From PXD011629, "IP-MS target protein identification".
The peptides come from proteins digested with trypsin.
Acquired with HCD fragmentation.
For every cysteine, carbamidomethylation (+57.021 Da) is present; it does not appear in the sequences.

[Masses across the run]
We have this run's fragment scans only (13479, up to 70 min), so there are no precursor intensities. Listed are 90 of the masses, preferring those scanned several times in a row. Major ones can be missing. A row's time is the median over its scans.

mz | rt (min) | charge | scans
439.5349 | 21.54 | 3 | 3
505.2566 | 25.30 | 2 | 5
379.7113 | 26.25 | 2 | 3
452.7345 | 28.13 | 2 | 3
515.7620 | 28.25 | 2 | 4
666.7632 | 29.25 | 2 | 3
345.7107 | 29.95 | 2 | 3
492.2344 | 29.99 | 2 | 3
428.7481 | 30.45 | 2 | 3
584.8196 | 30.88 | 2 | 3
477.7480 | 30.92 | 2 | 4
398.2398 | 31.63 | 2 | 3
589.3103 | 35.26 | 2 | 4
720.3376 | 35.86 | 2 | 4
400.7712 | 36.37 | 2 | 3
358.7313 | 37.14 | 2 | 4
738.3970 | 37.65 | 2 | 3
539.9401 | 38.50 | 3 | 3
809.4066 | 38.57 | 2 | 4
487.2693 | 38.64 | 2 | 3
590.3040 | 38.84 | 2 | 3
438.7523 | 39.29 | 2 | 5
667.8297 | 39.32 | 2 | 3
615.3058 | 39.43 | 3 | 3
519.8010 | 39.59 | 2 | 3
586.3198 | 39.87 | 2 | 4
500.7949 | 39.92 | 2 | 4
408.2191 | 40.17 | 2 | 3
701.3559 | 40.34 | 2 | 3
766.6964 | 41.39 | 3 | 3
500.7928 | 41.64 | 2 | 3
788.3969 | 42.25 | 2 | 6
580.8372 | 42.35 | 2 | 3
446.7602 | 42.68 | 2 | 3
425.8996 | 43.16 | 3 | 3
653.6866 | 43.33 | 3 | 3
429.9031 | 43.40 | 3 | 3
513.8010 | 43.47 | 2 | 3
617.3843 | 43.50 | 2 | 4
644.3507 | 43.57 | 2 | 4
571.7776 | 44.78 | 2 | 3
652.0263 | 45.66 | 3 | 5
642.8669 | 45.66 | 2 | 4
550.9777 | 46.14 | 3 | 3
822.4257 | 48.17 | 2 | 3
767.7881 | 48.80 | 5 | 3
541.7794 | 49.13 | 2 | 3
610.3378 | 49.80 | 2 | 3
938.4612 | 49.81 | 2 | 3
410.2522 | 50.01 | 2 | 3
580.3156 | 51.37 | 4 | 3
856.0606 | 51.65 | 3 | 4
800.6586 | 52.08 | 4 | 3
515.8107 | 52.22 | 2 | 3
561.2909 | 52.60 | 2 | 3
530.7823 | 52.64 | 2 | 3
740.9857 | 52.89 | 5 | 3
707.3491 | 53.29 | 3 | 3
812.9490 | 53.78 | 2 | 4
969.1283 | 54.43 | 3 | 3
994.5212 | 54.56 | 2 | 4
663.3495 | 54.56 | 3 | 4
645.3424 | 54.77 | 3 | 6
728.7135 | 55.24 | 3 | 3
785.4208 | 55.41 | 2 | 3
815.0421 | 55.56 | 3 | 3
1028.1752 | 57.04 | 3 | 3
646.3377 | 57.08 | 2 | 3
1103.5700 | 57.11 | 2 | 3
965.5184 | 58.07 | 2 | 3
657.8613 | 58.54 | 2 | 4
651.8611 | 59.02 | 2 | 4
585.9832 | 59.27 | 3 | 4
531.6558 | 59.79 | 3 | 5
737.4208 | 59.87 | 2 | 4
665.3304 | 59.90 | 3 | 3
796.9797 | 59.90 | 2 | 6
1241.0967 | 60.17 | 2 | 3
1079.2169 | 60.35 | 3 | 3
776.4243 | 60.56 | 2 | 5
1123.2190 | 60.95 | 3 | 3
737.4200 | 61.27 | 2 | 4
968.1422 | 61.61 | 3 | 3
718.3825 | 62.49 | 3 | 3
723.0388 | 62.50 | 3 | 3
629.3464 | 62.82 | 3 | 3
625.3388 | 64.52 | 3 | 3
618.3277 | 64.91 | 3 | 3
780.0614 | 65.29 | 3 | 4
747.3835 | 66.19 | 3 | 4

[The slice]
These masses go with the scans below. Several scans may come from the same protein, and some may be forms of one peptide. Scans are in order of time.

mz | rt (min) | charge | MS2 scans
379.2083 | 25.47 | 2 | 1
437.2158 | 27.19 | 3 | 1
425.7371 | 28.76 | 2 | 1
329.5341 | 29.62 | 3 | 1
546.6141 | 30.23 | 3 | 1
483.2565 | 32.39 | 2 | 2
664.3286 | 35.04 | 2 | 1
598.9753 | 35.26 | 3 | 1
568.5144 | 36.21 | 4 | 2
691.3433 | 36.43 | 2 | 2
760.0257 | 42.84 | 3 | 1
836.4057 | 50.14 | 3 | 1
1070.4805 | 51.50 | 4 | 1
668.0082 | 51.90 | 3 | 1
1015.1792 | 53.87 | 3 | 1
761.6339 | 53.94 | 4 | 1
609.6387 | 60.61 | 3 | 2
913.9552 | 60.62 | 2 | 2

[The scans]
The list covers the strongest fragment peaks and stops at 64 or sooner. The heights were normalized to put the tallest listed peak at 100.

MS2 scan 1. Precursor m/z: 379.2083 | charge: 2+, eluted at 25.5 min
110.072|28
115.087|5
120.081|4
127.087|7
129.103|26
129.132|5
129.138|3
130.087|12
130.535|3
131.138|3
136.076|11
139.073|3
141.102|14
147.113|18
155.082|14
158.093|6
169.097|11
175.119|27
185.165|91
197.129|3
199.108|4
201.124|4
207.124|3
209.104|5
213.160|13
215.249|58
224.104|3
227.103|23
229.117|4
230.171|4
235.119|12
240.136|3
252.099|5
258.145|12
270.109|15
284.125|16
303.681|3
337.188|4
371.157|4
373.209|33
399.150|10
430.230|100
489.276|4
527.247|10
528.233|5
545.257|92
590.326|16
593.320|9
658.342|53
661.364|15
Peptide call: VLDGPEK [almost certain]
From: Nuclear pore membrane glycoprotein 210 (NUP210, Q8TEM1, Homo sapiens)
Peak labels: int(GP-CO) = 127.087; y(1)-H2O = 129.103; y(1)-NH3 = 130.087; y(1) = 147.113; int(GP) = 155.082; a(2) = 185.165; int(PE-CO) = 199.108; int(LD-CO) = 201.124; b(2) = 213.160; int(PE) = 227.103; int(LD) = 229.117; y(2)-H2O = 258.145; int(DGP) = 270.109; int(GPE) = 284.125; y(3) = 373.209; int(DGPE) = 399.150; y(4) = 430.230; y(5)-H2O = 527.247; y(5)-NH3 = 528.233; y(5) = 545.257; y(6) = 658.342

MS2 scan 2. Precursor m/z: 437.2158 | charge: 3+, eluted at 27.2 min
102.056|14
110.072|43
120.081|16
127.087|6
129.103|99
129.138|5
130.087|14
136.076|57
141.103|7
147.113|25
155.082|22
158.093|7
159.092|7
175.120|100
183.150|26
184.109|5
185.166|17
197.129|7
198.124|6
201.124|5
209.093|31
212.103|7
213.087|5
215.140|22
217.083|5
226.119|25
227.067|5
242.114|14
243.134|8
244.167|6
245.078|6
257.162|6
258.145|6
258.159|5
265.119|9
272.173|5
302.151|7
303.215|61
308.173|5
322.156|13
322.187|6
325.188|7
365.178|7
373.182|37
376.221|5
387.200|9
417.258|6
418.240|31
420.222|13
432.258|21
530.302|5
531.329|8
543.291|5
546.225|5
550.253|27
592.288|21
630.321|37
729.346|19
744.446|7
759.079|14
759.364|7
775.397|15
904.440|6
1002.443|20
Peptide call: LPPGSEHCSGIR [almost certain]
From: Nuclear pore membrane glycoprotein 210 (NUP210, Q8TEM1, Homo sapiens)
Peak labels: imm(E) = 102.056; imm(H) = 110.072; y(1)-NH3 = 158.093; y(1) = 175.120; a(2) = 183.150; int(PGS) = 242.114; int(SGI) = 258.145; y(6) 2+ = 365.178; y(4) = 432.258; y(10) 2+ = 550.253; y(5) = 592.288; y(6) = 729.346; y(9) = 1002.443

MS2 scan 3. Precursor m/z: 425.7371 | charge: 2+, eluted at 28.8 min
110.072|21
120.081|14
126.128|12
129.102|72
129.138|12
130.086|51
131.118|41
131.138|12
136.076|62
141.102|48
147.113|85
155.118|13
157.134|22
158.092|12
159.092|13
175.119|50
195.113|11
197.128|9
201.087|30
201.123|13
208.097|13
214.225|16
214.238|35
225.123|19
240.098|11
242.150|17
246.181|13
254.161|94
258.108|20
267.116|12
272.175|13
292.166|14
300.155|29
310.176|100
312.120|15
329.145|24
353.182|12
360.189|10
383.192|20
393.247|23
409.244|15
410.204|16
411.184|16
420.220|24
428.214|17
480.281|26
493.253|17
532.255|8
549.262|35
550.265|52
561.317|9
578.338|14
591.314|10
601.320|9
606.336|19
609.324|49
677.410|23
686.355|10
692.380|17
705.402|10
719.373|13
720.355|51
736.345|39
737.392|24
Peptide call: IQEAVYK [almost certain]
From: Nuclear pore membrane glycoprotein 210 (NUP210, Q8TEM1, Homo sapiens)
Peak labels: y(1)-H2O = 129.102; y(1)-NH3 = 130.086; imm(Y) = 136.076; y(1) = 147.113; b(2)-NH3 = 225.123; b(2) = 242.150; y(2)-H2O = 292.166; int(EAV) = 300.155; y(2) = 310.176; int(QEA) = 329.145; b(3)-H2O = 353.182; y(6)-H2O 2+ = 360.189; y(3) = 409.244; int(QEAV) = 428.214; y(4) = 480.281; y(5)-H2O = 591.314; y(5) = 609.324; b(6)-H2O = 686.355; y(6)-H2O = 719.373; y(6)-NH3 = 720.355

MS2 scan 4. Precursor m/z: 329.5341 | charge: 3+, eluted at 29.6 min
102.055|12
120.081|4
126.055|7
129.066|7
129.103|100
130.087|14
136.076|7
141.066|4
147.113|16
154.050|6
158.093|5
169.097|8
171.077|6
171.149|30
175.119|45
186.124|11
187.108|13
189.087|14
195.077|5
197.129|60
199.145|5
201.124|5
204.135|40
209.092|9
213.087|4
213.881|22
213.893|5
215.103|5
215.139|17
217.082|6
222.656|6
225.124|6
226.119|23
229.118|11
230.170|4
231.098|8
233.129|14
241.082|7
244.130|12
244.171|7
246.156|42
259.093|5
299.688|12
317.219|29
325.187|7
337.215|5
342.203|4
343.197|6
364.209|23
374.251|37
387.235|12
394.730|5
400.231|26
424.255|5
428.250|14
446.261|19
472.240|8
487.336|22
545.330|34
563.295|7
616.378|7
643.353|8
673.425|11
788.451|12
Peptide call: VVDKVEIGK [almost certain]
From: Nuclear pore membrane glycoprotein 210 (NUP210, Q8TEM1, Homo sapiens)
Peak labels: imm(E) = 102.055; y(1)-H2O = 129.103; y(1)-NH3 = 130.087; y(1) = 147.113; a(2) = 171.149; y(2)-H2O = 186.124; y(2)-NH3 = 187.108; b(2) = 199.145; y(2) = 204.135; y(3) = 317.219; y(6) 2+ = 337.215; int(VEI) = 342.203; int(VDK) = 343.197; y(7) 2+ = 394.730; b(4)-H2O = 424.255; y(4)-H2O = 428.250; y(4) = 446.261; int(DKVE) = 472.240; y(5) = 545.330; y(6) = 673.425; y(7) = 788.451

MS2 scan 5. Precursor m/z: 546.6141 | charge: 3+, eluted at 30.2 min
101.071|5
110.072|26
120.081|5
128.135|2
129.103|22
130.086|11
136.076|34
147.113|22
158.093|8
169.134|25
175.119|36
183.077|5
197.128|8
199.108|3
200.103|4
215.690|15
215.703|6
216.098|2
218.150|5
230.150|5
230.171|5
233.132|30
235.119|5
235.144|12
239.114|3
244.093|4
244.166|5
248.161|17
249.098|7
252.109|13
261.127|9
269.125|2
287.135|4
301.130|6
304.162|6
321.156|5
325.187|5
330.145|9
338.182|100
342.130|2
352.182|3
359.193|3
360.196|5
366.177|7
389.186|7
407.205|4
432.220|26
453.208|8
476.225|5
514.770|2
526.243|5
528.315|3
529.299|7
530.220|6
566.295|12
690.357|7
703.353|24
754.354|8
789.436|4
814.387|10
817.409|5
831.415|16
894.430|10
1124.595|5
Peptide call: not identified
Seems to contain ions of: M(ox)LQHIDYR/2 at m/z 546.27, with y(1) = 175.119; b(2) = 261.127; y(2) = 338.182; b(3) = 389.186; y(3) = 453.208; b(4) = 526.243; y(4) = 566.295; y(5) = 703.353; b(6) = 754.354; y(6) = 831.415

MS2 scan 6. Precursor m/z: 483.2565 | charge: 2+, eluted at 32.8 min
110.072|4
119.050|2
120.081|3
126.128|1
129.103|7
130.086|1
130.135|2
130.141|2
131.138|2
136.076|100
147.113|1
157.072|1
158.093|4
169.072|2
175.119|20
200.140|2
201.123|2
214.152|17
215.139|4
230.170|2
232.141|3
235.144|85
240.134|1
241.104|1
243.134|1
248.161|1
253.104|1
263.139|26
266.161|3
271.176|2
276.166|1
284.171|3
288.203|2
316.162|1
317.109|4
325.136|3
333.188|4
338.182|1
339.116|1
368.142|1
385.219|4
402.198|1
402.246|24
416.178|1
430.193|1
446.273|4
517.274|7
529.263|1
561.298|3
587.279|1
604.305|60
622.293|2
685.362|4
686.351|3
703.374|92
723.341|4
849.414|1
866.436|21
Peptide call: VYVSDNIR [almost certain]
From: Nuclear pore membrane glycoprotein 210 (NUP210, Q8TEM1, Homo sapiens)
Peak labels: imm(Y) = 136.076; y(1)-NH3 = 158.093; y(1) = 175.119; a(2) = 235.144; b(2) = 263.139; y(2)-NH3 = 271.176; y(2) = 288.203; int(SDN) = 317.109; y(3)-NH3 = 385.219; y(3) = 402.246; int(VSDN) = 416.178; int(SDNI) = 430.193; y(4) = 517.274; y(5)-NH3 = 587.279; y(5) = 604.305; y(6)-H2O = 685.362; y(6)-NH3 = 686.351; y(6) = 703.374; y(7)-NH3 = 849.414; y(7) = 866.436

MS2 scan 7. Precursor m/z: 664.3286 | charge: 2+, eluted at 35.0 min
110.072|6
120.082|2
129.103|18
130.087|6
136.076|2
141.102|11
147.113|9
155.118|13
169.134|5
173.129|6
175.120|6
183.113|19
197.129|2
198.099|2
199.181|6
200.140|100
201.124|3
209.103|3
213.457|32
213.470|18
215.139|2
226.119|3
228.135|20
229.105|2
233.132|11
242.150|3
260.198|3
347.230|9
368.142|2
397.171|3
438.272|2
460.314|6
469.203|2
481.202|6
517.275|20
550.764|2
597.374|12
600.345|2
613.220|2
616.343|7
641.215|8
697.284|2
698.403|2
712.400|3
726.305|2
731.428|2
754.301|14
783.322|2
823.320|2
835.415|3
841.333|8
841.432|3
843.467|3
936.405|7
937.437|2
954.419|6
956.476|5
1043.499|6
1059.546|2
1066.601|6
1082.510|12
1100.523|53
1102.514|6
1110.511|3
Peptide call: NIGSDEDHLSLK [almost certain]
From: T-cell surface glycoprotein CD3 epsilon chain (CD3E, P07766, Homo sapiens)
Peak labels: imm(H) = 110.072; y(1)-H2O = 129.103; y(1)-NH3 = 130.087; y(1) = 147.113; int(LS-CO) = 173.129; int(LS-H2O) = 183.113; a(2) = 200.140; int(LS) = 201.124; b(2) = 228.135; y(2) = 260.198; y(3) = 347.230; y(4) = 460.314; b(5)-H2O = 469.203; y(10) 2+ = 550.764; y(5) = 597.374; y(6) = 712.400; y(8) = 956.476; y(9) = 1043.499; y(10)-H2O = 1082.510; y(10) = 1100.523
Likely also present: ATPSENLVPSSAR/2 at m/z 664.84, with y(1) = 175.120; y(5) = 517.275; y(6) = 616.343; y(8) = 843.467; y(10) = 1059.546

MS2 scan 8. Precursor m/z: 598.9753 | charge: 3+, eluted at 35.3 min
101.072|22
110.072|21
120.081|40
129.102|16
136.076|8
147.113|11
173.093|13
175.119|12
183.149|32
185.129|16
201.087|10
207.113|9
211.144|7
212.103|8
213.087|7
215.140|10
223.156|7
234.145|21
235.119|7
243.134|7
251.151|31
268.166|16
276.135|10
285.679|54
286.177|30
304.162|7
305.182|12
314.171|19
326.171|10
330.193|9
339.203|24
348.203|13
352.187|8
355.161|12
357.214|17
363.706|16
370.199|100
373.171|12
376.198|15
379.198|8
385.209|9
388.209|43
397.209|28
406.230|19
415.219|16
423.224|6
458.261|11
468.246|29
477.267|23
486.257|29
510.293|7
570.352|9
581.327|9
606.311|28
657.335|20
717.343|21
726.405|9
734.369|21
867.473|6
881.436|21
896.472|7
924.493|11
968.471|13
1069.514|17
Peptide call: HLHPIQTSFQEATASK [almost certain]
From: Nuclear pore membrane glycoprotein 210 (NUP210, Q8TEM1, Homo sapiens)
Peak labels: imm(Q) = 101.072; imm(H) = 110.072; imm(F) = 120.081; y(1)-H2O = 129.102; y(1) = 147.113; int(AT) = 173.093; int(PI-CO) = 183.149; int(EA) = 201.087; int(PI) = 211.144; a(2) = 223.156; y(2) = 234.145; int(HP) = 235.119; b(4) 2+ = 243.134; b(2) = 251.151; int(FQ) = 276.135; y(3) = 305.182; int(PIQ) = 339.203; int(LHP) = 348.203; b(6) 2+ = 363.706; b(3)-H2O = 370.199; int(EATA) = 373.171; b(3) = 388.209; y(4) = 406.230; y(5) = 477.267; y(6) = 606.311; y(7)-NH3 = 717.343; b(6) = 726.405; y(7) = 734.369; y(8) = 881.436; b(8)-H2O = 896.472; y(9) = 968.471; y(10) = 1069.514

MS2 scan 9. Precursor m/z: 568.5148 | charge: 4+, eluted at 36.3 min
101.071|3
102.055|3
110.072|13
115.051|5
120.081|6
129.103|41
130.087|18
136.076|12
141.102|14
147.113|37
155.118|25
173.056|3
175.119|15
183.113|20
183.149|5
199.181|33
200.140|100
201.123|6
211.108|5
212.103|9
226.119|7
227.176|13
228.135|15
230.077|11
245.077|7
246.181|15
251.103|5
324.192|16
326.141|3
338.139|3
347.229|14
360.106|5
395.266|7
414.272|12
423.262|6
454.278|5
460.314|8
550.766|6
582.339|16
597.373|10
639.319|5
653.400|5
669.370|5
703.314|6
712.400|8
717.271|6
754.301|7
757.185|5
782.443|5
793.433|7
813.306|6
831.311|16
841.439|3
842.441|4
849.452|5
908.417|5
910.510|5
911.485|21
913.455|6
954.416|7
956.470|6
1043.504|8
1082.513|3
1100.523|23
Compared with scan 7, this peptide measures about 943.39 Da heavier. Recurring here: scan 7's y(3), y(4), y(5), y(6), y(8), y(9), y(10) and y(10) 2+.
Peptide call: NIGGDEDDKNIGSDEDHLSLK [almost certain]
From: T-cell surface glycoprotein CD3 epsilon chain (CD3E, P07766, Homo sapiens)
Peak labels: imm(E) = 102.055; imm(H) = 110.072; y(1)-H2O = 129.103; y(1)-NH3 = 130.087; y(1) = 147.113; a(2) = 200.140; b(2)-NH3 = 211.108; b(2) = 228.135; int(GGD) = 230.077; y(3) = 347.229; int(DED) = 360.106; y(4) = 460.314; y(10) 2+ = 550.766; y(5) = 597.373; y(6) = 712.400; y(7) = 841.439; y(8) = 956.470; y(9) = 1043.504; y(10)-H2O = 1082.513; y(10) = 1100.523

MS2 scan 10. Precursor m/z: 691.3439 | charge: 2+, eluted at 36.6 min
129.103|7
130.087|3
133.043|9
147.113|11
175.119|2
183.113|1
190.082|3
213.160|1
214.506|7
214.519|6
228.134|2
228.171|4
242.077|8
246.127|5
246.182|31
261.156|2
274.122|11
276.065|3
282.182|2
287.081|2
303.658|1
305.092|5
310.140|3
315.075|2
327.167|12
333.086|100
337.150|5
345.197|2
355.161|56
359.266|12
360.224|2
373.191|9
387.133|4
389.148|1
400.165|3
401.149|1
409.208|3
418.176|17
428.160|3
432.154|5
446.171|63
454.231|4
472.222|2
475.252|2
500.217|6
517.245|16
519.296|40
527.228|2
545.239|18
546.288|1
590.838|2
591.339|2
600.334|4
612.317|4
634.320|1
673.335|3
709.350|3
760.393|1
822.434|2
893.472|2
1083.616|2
Peptide call: VQNM(ox)ALYADVGGK [highly likely]
From: Translocon-associated protein subunit delta (SSR4, P51571, Homo sapiens)
Peak labels: y(1)-H2O = 129.103; y(1)-NH3 = 130.087; y(1) = 147.113; b(2) = 228.134; y(3) = 261.156; y(4) = 360.224; y(5) = 475.252; y(6) = 546.288; b(6) = 673.335; y(7) = 709.350; y(8) = 822.434; y(9) = 893.472

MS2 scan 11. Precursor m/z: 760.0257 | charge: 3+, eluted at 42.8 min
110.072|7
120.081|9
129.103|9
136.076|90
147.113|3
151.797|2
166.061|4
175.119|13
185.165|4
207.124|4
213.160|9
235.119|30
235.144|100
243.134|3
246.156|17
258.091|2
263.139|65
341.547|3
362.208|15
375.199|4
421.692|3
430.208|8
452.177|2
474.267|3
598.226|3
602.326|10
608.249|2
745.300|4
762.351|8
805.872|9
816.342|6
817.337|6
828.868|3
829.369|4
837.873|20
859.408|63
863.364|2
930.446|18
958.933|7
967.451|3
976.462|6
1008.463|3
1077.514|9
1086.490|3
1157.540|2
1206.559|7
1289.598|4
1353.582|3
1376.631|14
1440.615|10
Peptide call: VYVIEPHSM(ox)EFAPCQVEAR [almost certain]
From: Nuclear pore membrane glycoprotein 210 (NUP210, Q8TEM1, Homo sapiens)
Peak labels: imm(H) = 110.072; imm(F) = 120.081; imm(Y) = 136.076; y(1) = 175.119; int(VI-CO) = 185.165; int(PH-CO) = 207.124; int(VI) = 213.160; int(PH) = 235.119; a(2) = 235.144; int(IE) = 243.134; y(2) = 246.156; int(PC) = 258.091; b(2) = 263.139; b(3) = 362.208; y(3) = 375.199; y(7)-NH3 2+ = 421.692; y(7) 2+ = 430.208; y(4) = 474.267; int(PHSM(ox)E) = 598.226; y(5) = 602.326; int(PHSM(ox)EF) = 745.300; y(6) = 762.351; y(14)-CH4SO 2+ = 805.872; y(14)-H2O 2+ = 828.868; y(14)-H2O 2+ iso1 = 829.369; y(14) 2+ = 837.873; y(7) = 859.408; y(8) = 930.446; y(16) 2+ = 958.933; y(17) 2+ = 1008.463; y(9) = 1077.514; y(10) = 1206.559; y(11)-CH4SO = 1289.598; y(11) = 1353.582; y(12)-CH4SO = 1376.631; y(12) = 1440.615

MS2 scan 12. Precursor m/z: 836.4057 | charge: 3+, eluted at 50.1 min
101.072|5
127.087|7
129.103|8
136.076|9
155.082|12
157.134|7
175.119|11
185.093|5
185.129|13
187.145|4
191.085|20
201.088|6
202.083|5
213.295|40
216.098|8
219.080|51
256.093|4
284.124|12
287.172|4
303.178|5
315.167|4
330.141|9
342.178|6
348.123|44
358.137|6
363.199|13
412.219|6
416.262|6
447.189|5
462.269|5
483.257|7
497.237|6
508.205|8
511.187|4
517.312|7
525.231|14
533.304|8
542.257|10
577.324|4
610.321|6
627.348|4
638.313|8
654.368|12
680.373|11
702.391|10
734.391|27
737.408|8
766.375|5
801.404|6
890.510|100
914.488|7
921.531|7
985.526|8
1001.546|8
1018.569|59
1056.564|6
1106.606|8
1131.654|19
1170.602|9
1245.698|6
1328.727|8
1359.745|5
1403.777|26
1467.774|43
Peptide call: M(ox)AEYTNSAGVPSLNAALM(ox)HTLQR [almost certain]
From: Golgi SNAP receptor complex member 1 (GOSR1, O95249, Homo sapiens)
Peak labels: imm(Q) = 101.072; imm(Y) = 136.076; b(2)-CH4SO = 155.082; y(1) = 175.119; a(2) = 191.085; int(SAG) = 216.098; b(2) = 219.080; b(3)-CH4SO = 284.124; y(2) = 303.178; int(SLN) = 315.167; int(NSAG) = 330.141; b(3) = 348.123; int(PSLN) = 412.219; y(3) = 416.262; b(4)-CH4SO = 447.189; int(PSLNA) = 483.257; int(EYTN) = 508.205; b(4) = 511.187; y(4) = 517.312; y(5) = 654.368; y(13)-CH4SO 2+ = 702.391; y(13) 2+ = 734.391; y(6)-CH4SO = 737.408; y(6) = 801.404; y(7) = 914.488; y(8)-CH4SO = 921.531; y(8) = 985.526; y(9) = 1056.564; y(10)-CH4SO = 1106.606; y(10) = 1170.602; y(13)-CH4SO = 1403.777; y(13) = 1467.774

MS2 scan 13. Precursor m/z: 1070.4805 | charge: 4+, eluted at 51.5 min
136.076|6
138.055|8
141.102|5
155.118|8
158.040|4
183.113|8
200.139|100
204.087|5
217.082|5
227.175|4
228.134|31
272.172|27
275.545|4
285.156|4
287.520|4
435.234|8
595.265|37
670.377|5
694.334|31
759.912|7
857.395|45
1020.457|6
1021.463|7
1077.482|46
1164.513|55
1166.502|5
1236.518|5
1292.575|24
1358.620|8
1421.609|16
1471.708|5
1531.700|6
Peptide call: NIGGDEDDKNIGSDEDHLSLKEFSELEQSGYYVCYPR [highly likely]
From: T-cell surface glycoprotein CD3 epsilon chain (CD3E, P07766, Homo sapiens)
Peak labels: imm(Y) = 136.076; a(2) = 200.139; int(SE) = 217.082; b(2) = 228.134; y(2) = 272.172; b(3) = 285.156; y(3) = 435.234; y(4) = 595.265; y(5) = 694.334; y(6) = 857.395; y(7) = 1020.457; y(7) iso1 = 1021.463; y(8) = 1077.482; y(9) = 1164.513; y(10) = 1292.575; y(11) = 1421.609

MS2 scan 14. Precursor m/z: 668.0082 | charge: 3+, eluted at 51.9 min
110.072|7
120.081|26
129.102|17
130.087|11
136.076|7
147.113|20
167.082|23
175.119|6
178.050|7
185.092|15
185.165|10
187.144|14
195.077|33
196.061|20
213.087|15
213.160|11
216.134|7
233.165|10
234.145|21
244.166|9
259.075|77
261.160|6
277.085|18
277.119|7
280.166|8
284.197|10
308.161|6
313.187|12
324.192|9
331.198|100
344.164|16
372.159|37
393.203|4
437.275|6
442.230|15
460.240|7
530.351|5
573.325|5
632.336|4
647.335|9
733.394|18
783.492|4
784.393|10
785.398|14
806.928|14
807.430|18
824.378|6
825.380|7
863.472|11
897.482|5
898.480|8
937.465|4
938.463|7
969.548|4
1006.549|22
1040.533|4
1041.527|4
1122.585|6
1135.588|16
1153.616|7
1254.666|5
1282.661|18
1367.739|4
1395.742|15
Peptide call: EM(ox)LFEGGPRPWILEPSK [almost certain]
From: Nuclear pore membrane glycoprotein 210 (NUP210, Q8TEM1, Homo sapiens)
Peak labels: imm(F) = 120.081; y(1)-H2O = 129.102; y(1)-NH3 = 130.087; y(1) = 147.113; int(PS-H2O) = 167.082; int(PS) = 185.092; b(2)-CH4SO = 213.087; y(2)-H2O = 216.134; int(LF-CO) = 233.165; y(2) = 234.145; b(2)-H2O = 259.075; int(LF) = 261.160; b(2) = 277.085; int(FE) = 277.119; y(3)-H2O = 313.187; y(3) = 331.198; b(3)-H2O = 372.159; y(4)-H2O = 442.230; y(4) = 460.240; y(5) = 573.325; y(13) 2+ = 733.394; y(14) 2+ = 806.928; y(14) 2+ iso1 = 807.430; y(15) 2+ = 863.472; y(8) = 969.548

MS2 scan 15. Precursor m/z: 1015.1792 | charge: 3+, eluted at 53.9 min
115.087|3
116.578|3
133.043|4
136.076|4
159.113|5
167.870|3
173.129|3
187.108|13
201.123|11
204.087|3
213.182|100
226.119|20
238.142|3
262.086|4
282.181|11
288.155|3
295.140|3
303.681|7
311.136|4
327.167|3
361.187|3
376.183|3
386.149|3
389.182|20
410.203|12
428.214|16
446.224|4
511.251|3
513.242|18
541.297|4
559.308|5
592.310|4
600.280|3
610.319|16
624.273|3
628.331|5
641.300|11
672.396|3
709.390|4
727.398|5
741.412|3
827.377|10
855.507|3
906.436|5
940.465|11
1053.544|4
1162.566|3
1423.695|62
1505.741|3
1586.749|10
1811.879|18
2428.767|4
Peptide call: VSISGTTVILTCPQYPGSEILWQHNDK [highly likely]
From: T-cell surface glycoprotein CD3 epsilon chain (CD3E, P07766, Homo sapiens)
Peak labels: imm(C(cam)) = 133.043; imm(Y) = 136.076; a(2) = 159.113; int(SI-CO) = 173.129; b(2) = 187.108; int(SI) = 201.123; int(PQ) = 226.119; int(TC) = 262.086; b(3)-H2O = 282.181; int(SIS) = 288.155; y(3) = 376.183; int(CPQ) = 386.149; int(PQY) = 389.182; y(4) = 513.242; y(5)-NH3 = 624.273; b(7)-H2O = 628.331; y(5) = 641.300; b(8)-H2O = 727.398; y(6) = 827.377; y(15) 2+ = 906.436; y(7) = 940.465; y(8) = 1053.544; y(12) = 1423.695; y(13) = 1586.749; y(15) = 1811.879

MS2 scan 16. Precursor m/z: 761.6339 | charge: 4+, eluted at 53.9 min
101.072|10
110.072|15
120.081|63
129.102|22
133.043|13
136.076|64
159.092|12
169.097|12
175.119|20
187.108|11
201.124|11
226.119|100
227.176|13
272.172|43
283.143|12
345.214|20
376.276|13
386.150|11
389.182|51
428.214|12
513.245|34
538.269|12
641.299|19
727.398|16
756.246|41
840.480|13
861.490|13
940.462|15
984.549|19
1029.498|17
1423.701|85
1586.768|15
The same neutral mass as scan 15, at another charge and at about the same time. The peaks in common include that scan's b(2), y(4), y(5), y(7), y(12) and y(13).
Peptide call: VSISGTTVILTCPQYPGSEILWQHNDK [about even]
From: T-cell surface glycoprotein CD3 epsilon chain (CD3E, P07766, Homo sapiens), if the peptide is right
Peak labels: imm(Q) = 101.072; imm(H) = 110.072; y(1)-H2O = 129.102; imm(C(cam)) = 133.043; imm(Y) = 136.076; imm(W) = 159.092; b(2)-H2O = 169.097; b(2) = 187.108; int(CPQ) = 386.150; int(PQY) = 389.182; y(4) = 513.245; y(5) = 641.299; b(8)-H2O = 727.398; b(9)-H2O = 840.480; y(7) = 940.462; y(12) = 1423.701; y(13) = 1586.768

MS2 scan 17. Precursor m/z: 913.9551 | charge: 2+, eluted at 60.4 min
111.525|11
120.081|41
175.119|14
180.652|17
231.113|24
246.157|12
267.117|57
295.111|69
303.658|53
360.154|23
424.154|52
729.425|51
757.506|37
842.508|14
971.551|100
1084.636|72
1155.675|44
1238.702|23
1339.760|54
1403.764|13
Peptide call: M(ox)FETM(ox)AIEIEQLLAR [almost certain]
From: Golgi SNAP receptor complex member 1 (GOSR1, O95249, Homo sapiens)
Peak labels: imm(F) = 120.081; y(1) = 175.119; b(2)-CH4SO = 231.113; y(2) = 246.157; a(2) = 267.117; b(2) = 295.111; b(3)-CH4SO = 360.154; b(3) = 424.154; y(6) = 729.425; y(7) = 842.508; y(8) = 971.551; y(9) = 1084.636; y(10) = 1155.675; y(12)-CH4SO = 1339.760; y(12) = 1403.764

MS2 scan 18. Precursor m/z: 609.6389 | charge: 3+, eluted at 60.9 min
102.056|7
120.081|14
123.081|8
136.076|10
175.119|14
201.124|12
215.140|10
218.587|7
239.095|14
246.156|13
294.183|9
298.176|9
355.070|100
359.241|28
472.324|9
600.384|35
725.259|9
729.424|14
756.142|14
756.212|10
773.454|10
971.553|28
Same neutral mass as scan 17, at another charge and at about the same time. The peaks in common include scan 17's y(1), y(2), y(6) and y(8).
Peptide call: M(ox)FETM(ox)AIEIEQLLAR [almost certain]
From: Golgi SNAP receptor complex member 1 (GOSR1, O95249, Homo sapiens)
Peak labels: imm(E) = 102.056; imm(F) = 120.081; y(1) = 175.119; y(2) = 246.156; y(3) = 359.241; y(4) = 472.324; y(5) = 600.384; b(6)-H2O = 725.259; y(6) = 729.424; y(8) = 971.553

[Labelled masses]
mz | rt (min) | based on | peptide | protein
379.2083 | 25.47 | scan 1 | VLDGPEK | NUP210
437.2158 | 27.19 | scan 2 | LPPGSEHCSGIR | NUP210
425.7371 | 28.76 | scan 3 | IQEAVYK | NUP210
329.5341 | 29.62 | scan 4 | VVDKVEIGK | NUP210
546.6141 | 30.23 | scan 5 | no label | -
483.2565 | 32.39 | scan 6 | VYVSDNIR | NUP210
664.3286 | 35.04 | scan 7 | NIGSDEDHLSLK | CD3E
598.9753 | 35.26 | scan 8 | HLHPIQTSFQEATASK | NUP210
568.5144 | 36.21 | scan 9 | NIGGDEDDKNIGSDEDHLSLK | CD3E
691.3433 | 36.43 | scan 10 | VQNM(ox)ALYADVGGK | SSR4
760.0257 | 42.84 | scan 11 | VYVIEPHSM(ox)EFAPCQVEAR | NUP210
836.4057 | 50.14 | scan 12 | M(ox)AEYTNSAGVPSLNAALM(ox)HTLQR | GOSR1
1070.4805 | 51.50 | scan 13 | NIGGDEDDKNIGSDEDHLSLKEFSELEQSGYYVCYPR | CD3E
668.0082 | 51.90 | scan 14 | EM(ox)LFEGGPRPWILEPSK | NUP210
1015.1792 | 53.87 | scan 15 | VSISGTTVILTCPQYPGSEILWQHNDK | CD3E
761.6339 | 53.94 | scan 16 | VSISGTTVILTCPQYPGSEILWQHNDK (uncertain) | CD3E, if the peptide is right
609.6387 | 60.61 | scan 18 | M(ox)FETM(ox)AIEIEQLLAR | GOSR1
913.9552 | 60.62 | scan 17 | M(ox)FETM(ox)AIEIEQLLAR | GOSR1

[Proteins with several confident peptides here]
- Scans 1, 2, 3, 4, 6, 8, 11 and 14: 8 peptides of Nuclear pore membrane glycoprotein 210 (NUP210, Q8TEM1, Homo sapiens). These scans cover residues 222-228, 380-387, 530-548, 598-609, 661-677, 985-993, 1322-1328 and 1561-1576 of its 1887 residues.
- Scans 7, 9, 13 and 15: 4 peptides of T-cell surface glycoprotein CD3 epsilon chain (CD3E, P07766, Homo sapiens). These scans cover residues 38-101 of its 207 residues. Scan 16 may belong here too.
- Scans 12, 17 and 18: 2 peptides of Golgi SNAP receptor complex member 1 (GOSR1, O95249, Homo sapiens). These scans cover residues 66-80 and 88-110 of its 250 residues.